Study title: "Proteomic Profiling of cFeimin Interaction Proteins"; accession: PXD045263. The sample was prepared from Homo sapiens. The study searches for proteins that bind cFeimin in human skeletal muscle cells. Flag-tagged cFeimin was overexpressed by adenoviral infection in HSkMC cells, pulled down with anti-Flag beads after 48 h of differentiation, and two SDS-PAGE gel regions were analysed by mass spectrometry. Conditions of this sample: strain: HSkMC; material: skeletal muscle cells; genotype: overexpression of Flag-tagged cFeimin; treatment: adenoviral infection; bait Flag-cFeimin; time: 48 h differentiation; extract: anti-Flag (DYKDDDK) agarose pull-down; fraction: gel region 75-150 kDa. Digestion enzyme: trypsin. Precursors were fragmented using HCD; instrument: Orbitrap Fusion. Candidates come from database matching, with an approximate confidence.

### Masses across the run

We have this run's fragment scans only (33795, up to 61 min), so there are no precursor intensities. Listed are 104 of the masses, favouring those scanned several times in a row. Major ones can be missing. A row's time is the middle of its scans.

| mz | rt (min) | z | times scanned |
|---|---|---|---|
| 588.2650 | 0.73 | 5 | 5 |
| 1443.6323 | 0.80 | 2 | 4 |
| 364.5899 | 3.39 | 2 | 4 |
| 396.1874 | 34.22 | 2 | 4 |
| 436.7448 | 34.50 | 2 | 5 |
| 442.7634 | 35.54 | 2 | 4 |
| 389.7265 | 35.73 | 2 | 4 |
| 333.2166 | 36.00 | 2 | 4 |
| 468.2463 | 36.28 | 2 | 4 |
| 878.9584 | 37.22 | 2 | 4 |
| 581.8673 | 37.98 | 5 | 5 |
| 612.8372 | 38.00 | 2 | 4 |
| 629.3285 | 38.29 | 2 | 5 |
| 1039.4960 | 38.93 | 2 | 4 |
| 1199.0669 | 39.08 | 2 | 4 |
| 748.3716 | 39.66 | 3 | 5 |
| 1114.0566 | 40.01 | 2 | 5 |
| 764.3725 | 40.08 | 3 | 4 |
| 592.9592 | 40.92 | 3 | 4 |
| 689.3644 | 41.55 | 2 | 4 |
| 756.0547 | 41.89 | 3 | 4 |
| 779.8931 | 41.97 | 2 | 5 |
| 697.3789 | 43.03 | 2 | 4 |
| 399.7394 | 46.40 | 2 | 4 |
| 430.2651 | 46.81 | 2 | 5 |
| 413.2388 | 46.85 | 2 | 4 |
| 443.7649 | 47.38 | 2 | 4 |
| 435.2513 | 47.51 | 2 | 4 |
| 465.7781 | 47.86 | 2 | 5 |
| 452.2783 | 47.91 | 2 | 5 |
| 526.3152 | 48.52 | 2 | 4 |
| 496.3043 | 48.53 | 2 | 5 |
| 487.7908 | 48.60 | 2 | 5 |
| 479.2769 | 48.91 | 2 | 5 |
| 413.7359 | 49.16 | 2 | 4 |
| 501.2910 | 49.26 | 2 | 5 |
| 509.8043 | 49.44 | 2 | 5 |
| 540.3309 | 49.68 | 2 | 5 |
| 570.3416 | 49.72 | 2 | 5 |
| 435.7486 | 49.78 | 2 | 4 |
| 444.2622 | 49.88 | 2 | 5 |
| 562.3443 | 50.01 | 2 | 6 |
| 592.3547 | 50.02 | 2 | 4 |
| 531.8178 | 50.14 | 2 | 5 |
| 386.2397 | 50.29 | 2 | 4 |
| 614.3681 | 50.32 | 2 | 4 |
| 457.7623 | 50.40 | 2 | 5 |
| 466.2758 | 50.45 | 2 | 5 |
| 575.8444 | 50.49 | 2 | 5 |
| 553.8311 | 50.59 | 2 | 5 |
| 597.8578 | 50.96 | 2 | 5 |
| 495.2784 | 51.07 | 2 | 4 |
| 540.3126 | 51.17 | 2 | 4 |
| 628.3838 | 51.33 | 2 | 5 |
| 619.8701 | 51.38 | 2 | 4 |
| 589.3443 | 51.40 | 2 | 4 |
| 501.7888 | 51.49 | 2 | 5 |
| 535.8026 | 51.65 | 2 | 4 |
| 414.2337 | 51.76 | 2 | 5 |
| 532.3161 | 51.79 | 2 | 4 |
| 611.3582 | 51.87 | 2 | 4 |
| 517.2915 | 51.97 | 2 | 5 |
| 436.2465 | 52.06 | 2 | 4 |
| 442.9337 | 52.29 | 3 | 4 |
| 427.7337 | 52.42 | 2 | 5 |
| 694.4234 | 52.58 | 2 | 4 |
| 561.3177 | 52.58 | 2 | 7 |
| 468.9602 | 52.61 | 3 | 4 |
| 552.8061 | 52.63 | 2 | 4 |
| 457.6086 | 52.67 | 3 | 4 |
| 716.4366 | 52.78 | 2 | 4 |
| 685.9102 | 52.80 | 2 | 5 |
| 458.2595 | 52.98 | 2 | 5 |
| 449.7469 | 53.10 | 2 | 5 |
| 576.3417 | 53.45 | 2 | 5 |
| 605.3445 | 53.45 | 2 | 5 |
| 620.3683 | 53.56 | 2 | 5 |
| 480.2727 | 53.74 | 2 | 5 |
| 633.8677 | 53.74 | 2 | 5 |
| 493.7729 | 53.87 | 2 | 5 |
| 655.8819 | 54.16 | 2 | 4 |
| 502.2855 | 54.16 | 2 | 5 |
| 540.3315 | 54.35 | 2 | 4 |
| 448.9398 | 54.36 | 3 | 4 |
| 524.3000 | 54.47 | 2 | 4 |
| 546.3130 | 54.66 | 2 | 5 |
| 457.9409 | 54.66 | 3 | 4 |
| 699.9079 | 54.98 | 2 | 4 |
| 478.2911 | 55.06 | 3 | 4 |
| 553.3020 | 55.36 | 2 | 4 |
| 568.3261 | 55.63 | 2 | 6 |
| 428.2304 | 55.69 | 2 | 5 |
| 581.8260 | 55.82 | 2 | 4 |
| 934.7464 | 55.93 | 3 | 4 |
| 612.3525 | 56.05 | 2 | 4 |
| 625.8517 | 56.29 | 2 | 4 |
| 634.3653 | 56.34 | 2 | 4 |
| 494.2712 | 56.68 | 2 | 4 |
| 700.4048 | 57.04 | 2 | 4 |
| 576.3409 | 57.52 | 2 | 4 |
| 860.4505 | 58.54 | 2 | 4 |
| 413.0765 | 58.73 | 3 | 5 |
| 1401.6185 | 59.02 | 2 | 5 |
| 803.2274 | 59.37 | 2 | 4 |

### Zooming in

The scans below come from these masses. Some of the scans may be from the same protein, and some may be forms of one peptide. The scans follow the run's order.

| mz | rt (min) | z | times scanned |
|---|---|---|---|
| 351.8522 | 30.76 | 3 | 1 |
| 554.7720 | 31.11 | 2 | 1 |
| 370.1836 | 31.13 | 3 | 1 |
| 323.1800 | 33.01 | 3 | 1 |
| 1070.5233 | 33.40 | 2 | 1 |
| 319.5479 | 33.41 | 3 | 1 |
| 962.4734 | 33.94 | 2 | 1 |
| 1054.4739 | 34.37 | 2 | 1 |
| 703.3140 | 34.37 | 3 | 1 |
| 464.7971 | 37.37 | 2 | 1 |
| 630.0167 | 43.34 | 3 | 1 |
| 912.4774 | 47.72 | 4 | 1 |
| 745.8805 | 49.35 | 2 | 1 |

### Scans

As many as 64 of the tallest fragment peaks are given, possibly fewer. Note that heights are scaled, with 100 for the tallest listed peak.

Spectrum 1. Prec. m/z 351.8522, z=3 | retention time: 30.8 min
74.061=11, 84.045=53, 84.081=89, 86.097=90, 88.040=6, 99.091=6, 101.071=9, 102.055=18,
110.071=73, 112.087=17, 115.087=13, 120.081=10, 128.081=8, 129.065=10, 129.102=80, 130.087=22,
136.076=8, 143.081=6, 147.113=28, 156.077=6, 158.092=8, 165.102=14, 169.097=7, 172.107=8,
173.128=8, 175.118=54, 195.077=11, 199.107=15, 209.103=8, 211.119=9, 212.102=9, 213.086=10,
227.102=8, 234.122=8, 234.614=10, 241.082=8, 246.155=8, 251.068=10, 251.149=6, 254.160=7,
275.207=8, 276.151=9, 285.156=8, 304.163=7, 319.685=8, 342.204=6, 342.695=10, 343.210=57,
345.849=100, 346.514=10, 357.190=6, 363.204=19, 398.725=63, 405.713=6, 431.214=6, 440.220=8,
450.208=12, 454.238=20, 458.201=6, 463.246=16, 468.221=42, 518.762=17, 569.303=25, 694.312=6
Match: QEARPEPAR
Conf.: firm, 99%
Protein: Double-stranded RNA-specific adenosine deaminase (ADAR, P55265)
What each peak is:
- 84.045: immonium E-H2O
- 101.071: a1
- 102.055: immonium E
- 112.087: immonium R-NH3
- 158.092: y1-NH3
- 172.107: y3^2
- 175.118: y1
- 234.122: b4-H2O^2
- 234.614: b4-NH3^2
- 241.082: b2-NH3
- 246.155: y2
- 276.151: y5-H2O^2
- 285.156: y5^2
- 343.210: y3
- 345.849: p-H2O^3
- 357.190: internal EAR
- 363.204: y6^2
- 398.725: y7^2
- 431.214: b8-H2O^2
- 440.220: b8^2
- 454.238: y4-H2O
- 463.246: y8^2
- 468.221: b4-NH3
- 569.303: y5
- 694.312: b6-NH3

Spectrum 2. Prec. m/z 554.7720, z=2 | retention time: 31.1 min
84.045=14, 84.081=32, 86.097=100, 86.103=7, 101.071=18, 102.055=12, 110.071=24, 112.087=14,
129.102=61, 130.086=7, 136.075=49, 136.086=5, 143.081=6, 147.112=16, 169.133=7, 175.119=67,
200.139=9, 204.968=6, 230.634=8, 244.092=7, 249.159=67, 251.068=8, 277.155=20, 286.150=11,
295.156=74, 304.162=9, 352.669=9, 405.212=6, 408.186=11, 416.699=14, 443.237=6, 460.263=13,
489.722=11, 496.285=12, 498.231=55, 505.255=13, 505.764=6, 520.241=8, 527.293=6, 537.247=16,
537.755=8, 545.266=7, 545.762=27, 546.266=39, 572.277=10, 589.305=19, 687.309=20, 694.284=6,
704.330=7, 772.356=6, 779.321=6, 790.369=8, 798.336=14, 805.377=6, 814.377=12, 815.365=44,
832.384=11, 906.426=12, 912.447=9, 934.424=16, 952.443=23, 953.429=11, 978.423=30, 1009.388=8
Match: IYQDERER
Conf.: firm, 99%
Protein: DNA-binding protein SATB2 (SATB2, Q9UPW6) (or a close relative)
What each peak is:
- 84.045: immonium E-H2O
- 86.097: immonium L/I
- 101.071: immonium Q
- 102.055: immonium E
- 112.087: immonium R-NH3
- 136.075: immonium Y
- 175.119: y1
- 244.092: internal QD
- 249.159: a2
- 277.155: b2
- 286.150: y2-H2O
- 295.156: y4^2
- 304.162: y2
- 352.669: y5^2
- 405.212: b3
- 408.186: y6-NH3^2
- 416.699: y6^2
- 443.237: y3-NH3
- 460.263: y3
- 489.722: y7-NH3^2
- 498.231: y7^2
- 520.241: b4
- 545.762: p-H2O^2
- 572.277: y4-NH3
- 589.305: y4
- 687.309: y5-NH3
- 704.330: y5
- 805.377: b6
- 814.377: y6-H2O
- 815.365: y6-NH3
- 832.384: y6
- 906.426: a7
- 934.424: b7
- 978.423: y7-NH3

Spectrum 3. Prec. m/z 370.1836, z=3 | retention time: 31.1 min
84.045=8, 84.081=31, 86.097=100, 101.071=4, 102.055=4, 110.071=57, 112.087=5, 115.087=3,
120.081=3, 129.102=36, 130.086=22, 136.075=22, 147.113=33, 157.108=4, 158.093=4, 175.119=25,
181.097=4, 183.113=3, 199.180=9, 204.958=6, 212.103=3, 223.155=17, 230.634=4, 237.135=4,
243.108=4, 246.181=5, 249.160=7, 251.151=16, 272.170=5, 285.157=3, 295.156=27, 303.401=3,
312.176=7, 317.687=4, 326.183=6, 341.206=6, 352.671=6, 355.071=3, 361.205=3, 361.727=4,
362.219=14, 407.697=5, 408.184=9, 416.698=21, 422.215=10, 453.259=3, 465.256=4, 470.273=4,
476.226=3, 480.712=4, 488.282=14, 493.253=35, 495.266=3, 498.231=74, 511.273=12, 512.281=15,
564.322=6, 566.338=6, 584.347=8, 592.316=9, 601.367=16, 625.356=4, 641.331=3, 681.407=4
The same neutral mass as scan 2, at another charge and at about the same time. Recurring here: that scan's y1, y4^2, y5^2, y6^2 and y7^2.
Match: IYQDERER
Conf.: firm, 98%
Protein: DNA-binding protein SATB2 (SATB2, Q9UPW6) (or a close relative)
What each peak is:
- 84.045: immonium E-H2O
- 86.097: immonium L/I
- 101.071: immonium Q
- 102.055: immonium E
- 112.087: immonium R-NH3
- 136.075: immonium Y
- 157.108: y1-H2O
- 158.093: y1-NH3
- 175.119: y1
- 230.634: y3^2
- 249.160: a2
- 295.156: y4^2
- 352.671: y5^2
- 407.697: y6-H2O^2
- 408.184: y6-NH3^2
- 416.698: y6^2
- 498.231: y7^2
Likely interfering peptide: HLGNAVK [z=2] - y1 147.113, y2 246.181, b2 251.151, b4 422.215, y5 488.282, b5 493.253, b6 592.316, y6 601.367

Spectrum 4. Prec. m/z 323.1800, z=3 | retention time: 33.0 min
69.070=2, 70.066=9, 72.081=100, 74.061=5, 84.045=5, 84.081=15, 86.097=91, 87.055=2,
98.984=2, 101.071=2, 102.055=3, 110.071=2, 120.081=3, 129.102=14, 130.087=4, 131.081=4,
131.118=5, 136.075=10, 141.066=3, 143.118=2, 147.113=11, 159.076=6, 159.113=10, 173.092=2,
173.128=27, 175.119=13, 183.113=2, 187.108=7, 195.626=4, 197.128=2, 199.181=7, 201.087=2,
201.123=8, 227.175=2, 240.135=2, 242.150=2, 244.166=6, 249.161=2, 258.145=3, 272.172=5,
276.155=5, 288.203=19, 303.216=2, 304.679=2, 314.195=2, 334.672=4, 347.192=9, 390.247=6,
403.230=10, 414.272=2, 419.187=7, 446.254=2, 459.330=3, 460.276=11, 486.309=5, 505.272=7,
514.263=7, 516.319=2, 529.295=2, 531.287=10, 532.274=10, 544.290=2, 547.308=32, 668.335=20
Match: VSIYDSKR
Conf.: firm, 99%
Protein: Double-stranded RNA-specific adenosine deaminase (ADAR, P55265)
What each peak is:
- 72.081: immonium V
- 84.081: immonium K-NH3
- 86.097: immonium L/I
- 136.075: immonium Y
- 159.113: a2
- 173.128: internal SI-CO
- 175.119: y1
- 183.113: internal SI-H2O
- 187.108: b2
- 195.626: y3^2
- 201.123: internal SI
- 303.216: y2
- 334.672: y5^2
- 390.247: y3
- 505.272: y4
- 668.335: y5

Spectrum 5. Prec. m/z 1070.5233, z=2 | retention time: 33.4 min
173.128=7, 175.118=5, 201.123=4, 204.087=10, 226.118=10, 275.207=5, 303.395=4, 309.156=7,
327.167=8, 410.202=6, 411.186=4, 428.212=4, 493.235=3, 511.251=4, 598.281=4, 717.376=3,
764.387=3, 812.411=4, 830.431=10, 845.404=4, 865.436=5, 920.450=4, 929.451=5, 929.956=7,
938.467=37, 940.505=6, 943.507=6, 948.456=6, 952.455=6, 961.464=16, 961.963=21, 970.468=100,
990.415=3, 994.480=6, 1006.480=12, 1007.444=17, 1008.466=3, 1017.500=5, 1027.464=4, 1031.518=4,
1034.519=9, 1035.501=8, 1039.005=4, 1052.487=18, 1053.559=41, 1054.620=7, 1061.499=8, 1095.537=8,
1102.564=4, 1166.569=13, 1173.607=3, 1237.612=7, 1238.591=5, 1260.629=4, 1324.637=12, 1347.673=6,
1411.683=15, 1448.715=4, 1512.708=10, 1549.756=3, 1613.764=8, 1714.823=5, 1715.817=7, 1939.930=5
Match: TVPGATTTSSAATETM[+15.9949]ENVKK
Conf.: firm, 99%
Protein: Transcription initiation factor TFIID subunit 4 (TAF4, O00268)
What each peak is:
- 173.128: a2
- 201.123: b2
- 226.118: internal PGA
- 275.207: y2
- 327.167: internal PGAT
- 428.212: internal PGATT
- 764.387: y6
- 865.436: y7
- 938.467: y19-CH4SO^2
- 961.464: y19-H2O^2
- 961.963: y19-NH3^2
- 970.468: y19^2
- 994.480: y8
- 1061.499: p-H2O^2
- 1095.537: y9
- 1166.569: y10
- 1173.607: y11-CH4SO
- 1237.612: y11
- 1324.637: y12
- 1347.673: y13-CH4SO
- 1411.683: y13
- 1448.715: y14-CH4SO
- 1512.708: y14
- 1613.764: y15
- 1714.823: y16
- 1715.817: y16 iso1
- 1939.930: y19

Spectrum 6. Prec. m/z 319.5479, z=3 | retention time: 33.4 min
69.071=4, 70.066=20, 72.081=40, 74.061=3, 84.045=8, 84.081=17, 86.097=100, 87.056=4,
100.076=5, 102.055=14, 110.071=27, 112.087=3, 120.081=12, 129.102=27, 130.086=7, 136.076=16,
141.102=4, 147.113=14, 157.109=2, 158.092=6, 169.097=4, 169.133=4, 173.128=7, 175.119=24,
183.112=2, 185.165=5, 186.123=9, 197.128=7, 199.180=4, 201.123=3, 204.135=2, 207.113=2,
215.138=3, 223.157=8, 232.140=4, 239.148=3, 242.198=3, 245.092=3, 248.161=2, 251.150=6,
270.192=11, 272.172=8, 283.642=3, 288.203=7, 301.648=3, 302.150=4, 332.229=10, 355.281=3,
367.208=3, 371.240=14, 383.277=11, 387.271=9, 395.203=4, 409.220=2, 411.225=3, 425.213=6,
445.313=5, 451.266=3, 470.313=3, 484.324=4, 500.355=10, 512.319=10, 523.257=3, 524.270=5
Match: RILEIGKK
Conf.: firm, 98%
Protein: Transcription initiation factor TFIID subunit 4 (TAF4, O00268)
What each peak is:
- 74.061: y1^2
- 84.045: immonium E-H2O
- 84.081: immonium K-NH3
- 86.097: immonium L/I
- 102.055: immonium E
- 112.087: immonium R-NH3
- 129.102: y1-H2O
- 130.086: y1-NH3
- 147.113: y1
- 242.198: a2
- 270.192: b2
- 332.229: y3
- 355.281: a3
- 383.277: b3
- 445.313: y4
- 484.324: a4
- 512.319: b4

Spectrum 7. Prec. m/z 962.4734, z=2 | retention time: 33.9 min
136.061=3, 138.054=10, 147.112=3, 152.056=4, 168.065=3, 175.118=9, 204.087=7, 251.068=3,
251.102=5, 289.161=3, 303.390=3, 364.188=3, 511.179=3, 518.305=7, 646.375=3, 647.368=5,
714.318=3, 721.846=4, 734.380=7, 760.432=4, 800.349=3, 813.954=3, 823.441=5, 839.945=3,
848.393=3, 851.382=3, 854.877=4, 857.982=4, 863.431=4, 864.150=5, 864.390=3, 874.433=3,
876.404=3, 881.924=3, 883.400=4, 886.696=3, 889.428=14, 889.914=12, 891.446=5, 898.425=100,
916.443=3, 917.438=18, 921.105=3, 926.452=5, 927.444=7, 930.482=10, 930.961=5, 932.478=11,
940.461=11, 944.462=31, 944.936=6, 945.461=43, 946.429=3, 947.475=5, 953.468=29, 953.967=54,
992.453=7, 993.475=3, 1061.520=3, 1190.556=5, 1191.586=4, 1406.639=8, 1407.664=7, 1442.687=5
Match: SYLTPVRDEESESQRK
Conf.: good, 90%
Protein: Protein phosphatase 1 regulatory subunit 12A (PPP1R12A, O14974)
What each peak is:
- 147.112: y1
- 251.102: b2
- 364.188: b3
- 518.305: y4
- 721.846: y12-NH3^2
- 734.380: y6
- 863.431: y7
- 889.428: b15^2
- 932.478: b8
- 953.468: p-H2O^2
- 953.967: p-NH3^2
- 992.453: y8
- 1061.520: b9
- 1190.556: b10
- 1406.639: b12
- 1442.687: y12-NH3

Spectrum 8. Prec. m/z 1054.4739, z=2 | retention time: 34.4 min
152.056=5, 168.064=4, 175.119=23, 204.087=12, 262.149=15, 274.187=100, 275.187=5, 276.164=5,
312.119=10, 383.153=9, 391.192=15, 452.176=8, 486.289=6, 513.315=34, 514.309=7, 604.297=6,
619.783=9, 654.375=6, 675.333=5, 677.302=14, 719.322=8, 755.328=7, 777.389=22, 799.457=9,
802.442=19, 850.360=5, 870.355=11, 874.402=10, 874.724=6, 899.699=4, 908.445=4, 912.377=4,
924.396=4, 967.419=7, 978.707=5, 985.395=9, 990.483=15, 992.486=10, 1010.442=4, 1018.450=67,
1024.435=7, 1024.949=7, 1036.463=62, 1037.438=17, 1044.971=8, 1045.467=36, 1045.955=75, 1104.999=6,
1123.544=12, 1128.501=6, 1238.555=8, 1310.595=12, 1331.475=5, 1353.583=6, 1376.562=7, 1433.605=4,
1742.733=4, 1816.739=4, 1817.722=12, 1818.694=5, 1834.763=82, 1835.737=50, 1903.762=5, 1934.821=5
Match: NFSYKDDDRYEQASDVR
Conf.: good, 90%
Protein: Transcription initiation factor TFIID subunit 4 (TAF4, O00268)
What each peak is:
- 175.119: y1
- 274.187: y2
- 619.783: y10^2
- 675.333: y6
- 677.302: y11^2
- 755.328: b6
- 870.355: b7
- 967.419: b16^2
- 985.395: b8
- 1045.467: p-H2O^2
- 1045.955: p-NH3^2
- 1123.544: y9
- 1238.555: y10
- 1353.583: y11
- 1433.605: b11
- 1742.733: y14-NH3
- 1816.739: b15-H2O
- 1817.722: b15-NH3
- 1834.763: b15

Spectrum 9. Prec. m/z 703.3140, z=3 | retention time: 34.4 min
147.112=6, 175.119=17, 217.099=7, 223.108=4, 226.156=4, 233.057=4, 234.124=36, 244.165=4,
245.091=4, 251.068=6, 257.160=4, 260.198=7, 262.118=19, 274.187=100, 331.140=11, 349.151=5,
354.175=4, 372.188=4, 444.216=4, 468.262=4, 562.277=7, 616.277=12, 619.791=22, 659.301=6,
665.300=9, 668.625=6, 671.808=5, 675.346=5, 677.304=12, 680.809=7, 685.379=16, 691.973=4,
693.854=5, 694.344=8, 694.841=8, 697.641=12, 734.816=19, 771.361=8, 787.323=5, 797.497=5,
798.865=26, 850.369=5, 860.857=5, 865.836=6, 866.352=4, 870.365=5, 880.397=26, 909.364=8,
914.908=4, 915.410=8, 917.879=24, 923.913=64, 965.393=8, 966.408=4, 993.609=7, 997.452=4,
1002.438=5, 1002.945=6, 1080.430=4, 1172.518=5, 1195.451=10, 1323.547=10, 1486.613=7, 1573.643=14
The same neutral mass as scan 8, in a different charge state and at about the same time. Recurring here: scan 8's b7, y1, y2, y6, y10^2 and y11^2.
Match: NFSYKDDDRYEQASDVR
Conf.: firm, 99%
Protein: Transcription initiation factor TFIID subunit 4 (TAF4, O00268)
What each peak is:
- 175.119: y1
- 234.124: a2
- 245.091: b2-NH3
- 257.160: y2-NH3
- 262.118: b2
- 274.187: y2
- 331.140: b3-H2O
- 349.151: b3
- 372.188: y3-NH3
- 562.277: y9^2
- 616.277: y15^3
- 619.791: y10^2
- 665.300: y16^3
- 675.346: y6
- 677.304: y11^2
- 697.641: p-NH3^3
- 734.816: y12^2
- 798.865: y13^2
- 870.365: b7
- 880.397: y14^2
- 909.364: b15-NH3^2
- 914.908: y15-H2O^2
- 915.410: y15-H2O^2 iso1
- 917.879: b15^2
- 923.913: y15^2
- 997.452: y16^2

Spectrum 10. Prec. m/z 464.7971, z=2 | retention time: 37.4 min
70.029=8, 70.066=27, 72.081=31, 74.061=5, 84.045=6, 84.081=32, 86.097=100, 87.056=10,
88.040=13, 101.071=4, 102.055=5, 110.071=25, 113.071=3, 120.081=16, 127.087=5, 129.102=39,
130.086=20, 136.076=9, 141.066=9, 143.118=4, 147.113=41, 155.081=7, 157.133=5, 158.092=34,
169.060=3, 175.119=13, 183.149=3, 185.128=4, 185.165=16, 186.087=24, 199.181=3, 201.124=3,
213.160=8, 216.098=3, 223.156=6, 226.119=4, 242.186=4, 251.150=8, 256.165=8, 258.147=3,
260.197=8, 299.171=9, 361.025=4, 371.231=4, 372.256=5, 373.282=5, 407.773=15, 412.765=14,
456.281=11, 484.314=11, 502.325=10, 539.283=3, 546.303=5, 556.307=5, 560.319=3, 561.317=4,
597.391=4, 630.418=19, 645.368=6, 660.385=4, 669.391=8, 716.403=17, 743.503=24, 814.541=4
Match: NALKELLK
Conf.: firm, 99%
Protein: DNA-binding protein SATB2 (SATB2, Q9UPW6)
What each peak is:
- 84.045: immonium E-H2O
- 84.081: immonium K-NH3
- 86.097: immonium L/I
- 87.056: a1
- 102.055: immonium E
- 129.102: y1-H2O
- 130.086: y1-NH3
- 147.113: y1
- 157.133: internal AL-CO
- 158.092: a2
- 169.060: b2-NH3
- 185.128: internal AL
- 186.087: b2
- 242.186: y2-H2O
- 258.147: internal KE
- 260.197: y2
- 299.171: b3
- 371.231: internal LKE
- 372.256: y6^2
- 373.282: y3
- 407.773: y7^2
- 456.281: p-NH3^2
- 484.314: y4-H2O
- 502.325: y4
- 539.283: b5-NH3
- 556.307: b5
- 630.418: y5
- 669.391: b6
- 743.503: y6
- 814.541: y7

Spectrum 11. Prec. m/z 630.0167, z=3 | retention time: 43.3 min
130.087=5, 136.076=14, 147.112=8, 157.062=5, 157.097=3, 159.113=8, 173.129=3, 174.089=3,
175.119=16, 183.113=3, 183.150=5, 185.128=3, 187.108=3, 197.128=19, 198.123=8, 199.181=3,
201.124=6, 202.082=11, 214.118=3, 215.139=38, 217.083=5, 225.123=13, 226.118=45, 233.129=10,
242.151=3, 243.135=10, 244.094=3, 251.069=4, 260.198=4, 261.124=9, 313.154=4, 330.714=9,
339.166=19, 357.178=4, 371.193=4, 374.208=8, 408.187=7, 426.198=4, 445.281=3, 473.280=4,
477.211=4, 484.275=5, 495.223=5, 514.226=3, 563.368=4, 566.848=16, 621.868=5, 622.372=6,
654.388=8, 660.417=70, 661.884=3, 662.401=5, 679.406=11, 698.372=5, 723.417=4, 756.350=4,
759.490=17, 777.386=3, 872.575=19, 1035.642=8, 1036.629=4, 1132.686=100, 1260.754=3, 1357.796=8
Match: ELNSSPQPYLVPFLKR
Conf.: firm, 99%
Protein: Transcription initiation factor TFIID subunit 4 (TAF4, O00268)
What each peak is:
- 136.076: immonium Y
- 174.089: internal NS-CO
- 175.119: y1
- 197.128: internal VP
- 198.123: internal PQ-CO
- 202.082: internal NS
- 215.139: a2
- 225.123: b2-H2O
- 226.118: internal PQ
- 233.129: internal PY-CO
- 243.135: b2
- 261.124: internal PY
- 313.154: internal SPQ
- 330.714: y5^2
- 339.166: b3-H2O
- 357.178: b3
- 374.208: internal PYL
- 426.198: b4-H2O
- 473.280: internal PYLV
- 563.368: y4
- 566.848: y9^2
- 622.372: y10-NH3^2
- 660.417: y5
- 679.406: y11^2
- 756.350: b7
- 759.490: y6
- 872.575: y7
- 1035.642: y8
- 1132.686: y9
- 1260.754: y10
- 1357.796: y11

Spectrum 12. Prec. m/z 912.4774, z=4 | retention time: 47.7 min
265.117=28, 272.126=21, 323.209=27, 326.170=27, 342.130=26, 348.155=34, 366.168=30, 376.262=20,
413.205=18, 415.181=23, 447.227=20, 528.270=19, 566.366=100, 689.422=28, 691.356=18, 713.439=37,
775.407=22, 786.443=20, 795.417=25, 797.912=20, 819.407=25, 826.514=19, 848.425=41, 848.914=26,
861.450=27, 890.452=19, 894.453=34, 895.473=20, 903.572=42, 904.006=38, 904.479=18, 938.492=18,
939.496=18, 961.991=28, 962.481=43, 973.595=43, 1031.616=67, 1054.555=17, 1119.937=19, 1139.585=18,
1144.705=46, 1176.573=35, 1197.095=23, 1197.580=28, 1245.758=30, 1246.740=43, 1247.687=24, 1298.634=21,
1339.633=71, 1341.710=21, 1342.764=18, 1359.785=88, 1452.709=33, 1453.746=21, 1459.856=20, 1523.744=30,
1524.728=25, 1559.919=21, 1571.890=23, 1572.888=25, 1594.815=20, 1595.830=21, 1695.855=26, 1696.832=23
Match: TSTPTTDLPIKVDGANINITAAIYDEIQQEMKR
Conf.: good, 90%
Protein: DNA-binding protein SATB2 (SATB2, Q9UPW6)
What each peak is:
- 272.126: b3-H2O
- 326.170: internal DLP
- 415.181: internal PTTD
- 528.270: internal PTTDL
- 691.356: y5
- 797.912: y13^2
- 819.407: y6
- 848.425: y14^2
- 961.991: y16^2
- 1119.937: y30^3
- 1139.585: y20^2
- 1176.573: y9
- 1197.095: y21^2
- 1339.633: y10
- 1452.709: y11
- 1523.744: y12
- 1594.815: y13
- 1595.830: y13 iso1
- 1695.855: y14

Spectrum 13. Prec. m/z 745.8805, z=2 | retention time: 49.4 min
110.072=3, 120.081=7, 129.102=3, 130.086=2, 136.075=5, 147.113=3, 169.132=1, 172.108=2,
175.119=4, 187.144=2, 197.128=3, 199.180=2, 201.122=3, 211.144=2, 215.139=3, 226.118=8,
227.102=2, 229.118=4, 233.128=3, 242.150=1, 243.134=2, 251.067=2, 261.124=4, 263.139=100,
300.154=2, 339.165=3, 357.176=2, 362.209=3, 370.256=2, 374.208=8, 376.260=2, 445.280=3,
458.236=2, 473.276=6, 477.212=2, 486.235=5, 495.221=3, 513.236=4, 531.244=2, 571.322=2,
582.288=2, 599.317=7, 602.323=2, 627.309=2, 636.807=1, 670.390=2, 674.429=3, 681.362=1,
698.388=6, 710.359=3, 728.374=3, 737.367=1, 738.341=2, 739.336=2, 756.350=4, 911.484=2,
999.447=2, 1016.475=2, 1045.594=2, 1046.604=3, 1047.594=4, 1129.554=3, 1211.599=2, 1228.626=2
Relative to scan 11, this peptide measures about 397.28 Da lighter. Shared peaks include that scan's b2, b3 and b7. Moved by the same mass: scan 11's y5 to 263.139 (y2 here), y6 to 362.209 (y3 here).
Match: ELNSSPQPYLVPF
Conf.: firm, 99%
Protein: Transcription initiation factor TFIID subunit 4 (TAF4, O00268)
What each peak is:
- 120.081: immonium F
- 136.075: immonium Y
- 169.132: internal VP-CO
- 197.128: internal VP
- 215.139: a2
- 226.118: internal PQ
- 233.128: internal PY-CO
- 243.134: b2
- 261.124: internal PY
- 263.139: y2
- 339.165: b3-H2O
- 357.176: b3
- 362.209: y3
- 374.208: internal PYL
- 473.276: internal PYLV
- 486.235: internal PQPY
- 513.236: b5-H2O
- 531.244: b5
- 599.317: internal PQPYL
- 698.388: internal PQPYLV
- 737.367: p-NH3^2
- 738.341: b7-H2O
- 739.336: b7-NH3
- 756.350: b7
- 999.447: b9-NH3
- 1016.475: b9
- 1129.554: b10
- 1211.599: b11-NH3
- 1228.626: b11

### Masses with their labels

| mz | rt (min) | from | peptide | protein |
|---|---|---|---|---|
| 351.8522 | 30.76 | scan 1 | QEARPEPAR | ADAR |
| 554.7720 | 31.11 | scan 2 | IYQDERER | SATB2 (or a close relative) |
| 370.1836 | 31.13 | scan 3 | IYQDERER | SATB2 (or a close relative) |
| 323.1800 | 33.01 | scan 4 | VSIYDSKR | ADAR |
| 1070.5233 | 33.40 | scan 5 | TVPGATTTSSAATETM[+15.9949]ENVKK | TAF4 |
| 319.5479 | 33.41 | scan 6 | RILEIGKK | TAF4 |
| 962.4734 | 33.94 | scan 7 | SYLTPVRDEESESQRK | PPP1R12A |
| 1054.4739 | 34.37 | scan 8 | NFSYKDDDRYEQASDVR | TAF4 |
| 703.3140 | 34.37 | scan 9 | NFSYKDDDRYEQASDVR | TAF4 |
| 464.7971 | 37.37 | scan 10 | NALKELLK | SATB2 |
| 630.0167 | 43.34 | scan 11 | ELNSSPQPYLVPFLKR | TAF4 |
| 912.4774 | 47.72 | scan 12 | TSTPTTDLPIKVDGANINITAAIYDEIQQEMKR | SATB2 |
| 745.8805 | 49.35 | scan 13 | ELNSSPQPYLVPF | TAF4 |

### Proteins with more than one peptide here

- Scans 1 and 4: 2 peptides of Double-stranded RNA-specific adenosine deaminase (ADAR, P55265). These scans cover residues 423-431 and 1109-1116 of its 1226 residues.
- Scans 2, 3, 10 and 12: 3 peptides of DNA-binding protein SATB2 (SATB2, Q9UPW6). These scans cover residues 177-184, 432-439 and 465-497 of its 733 residues. 1 of the peptides could also come from a close relative.
- Scans 5, 6, 8, 9, 11 and 13: 5 peptides of Transcription initiation factor TFIID subunit 4 (TAF4, O00268). These scans cover residues 575-595, 644-659, 881-888 and 925-941 of its 1085 residues.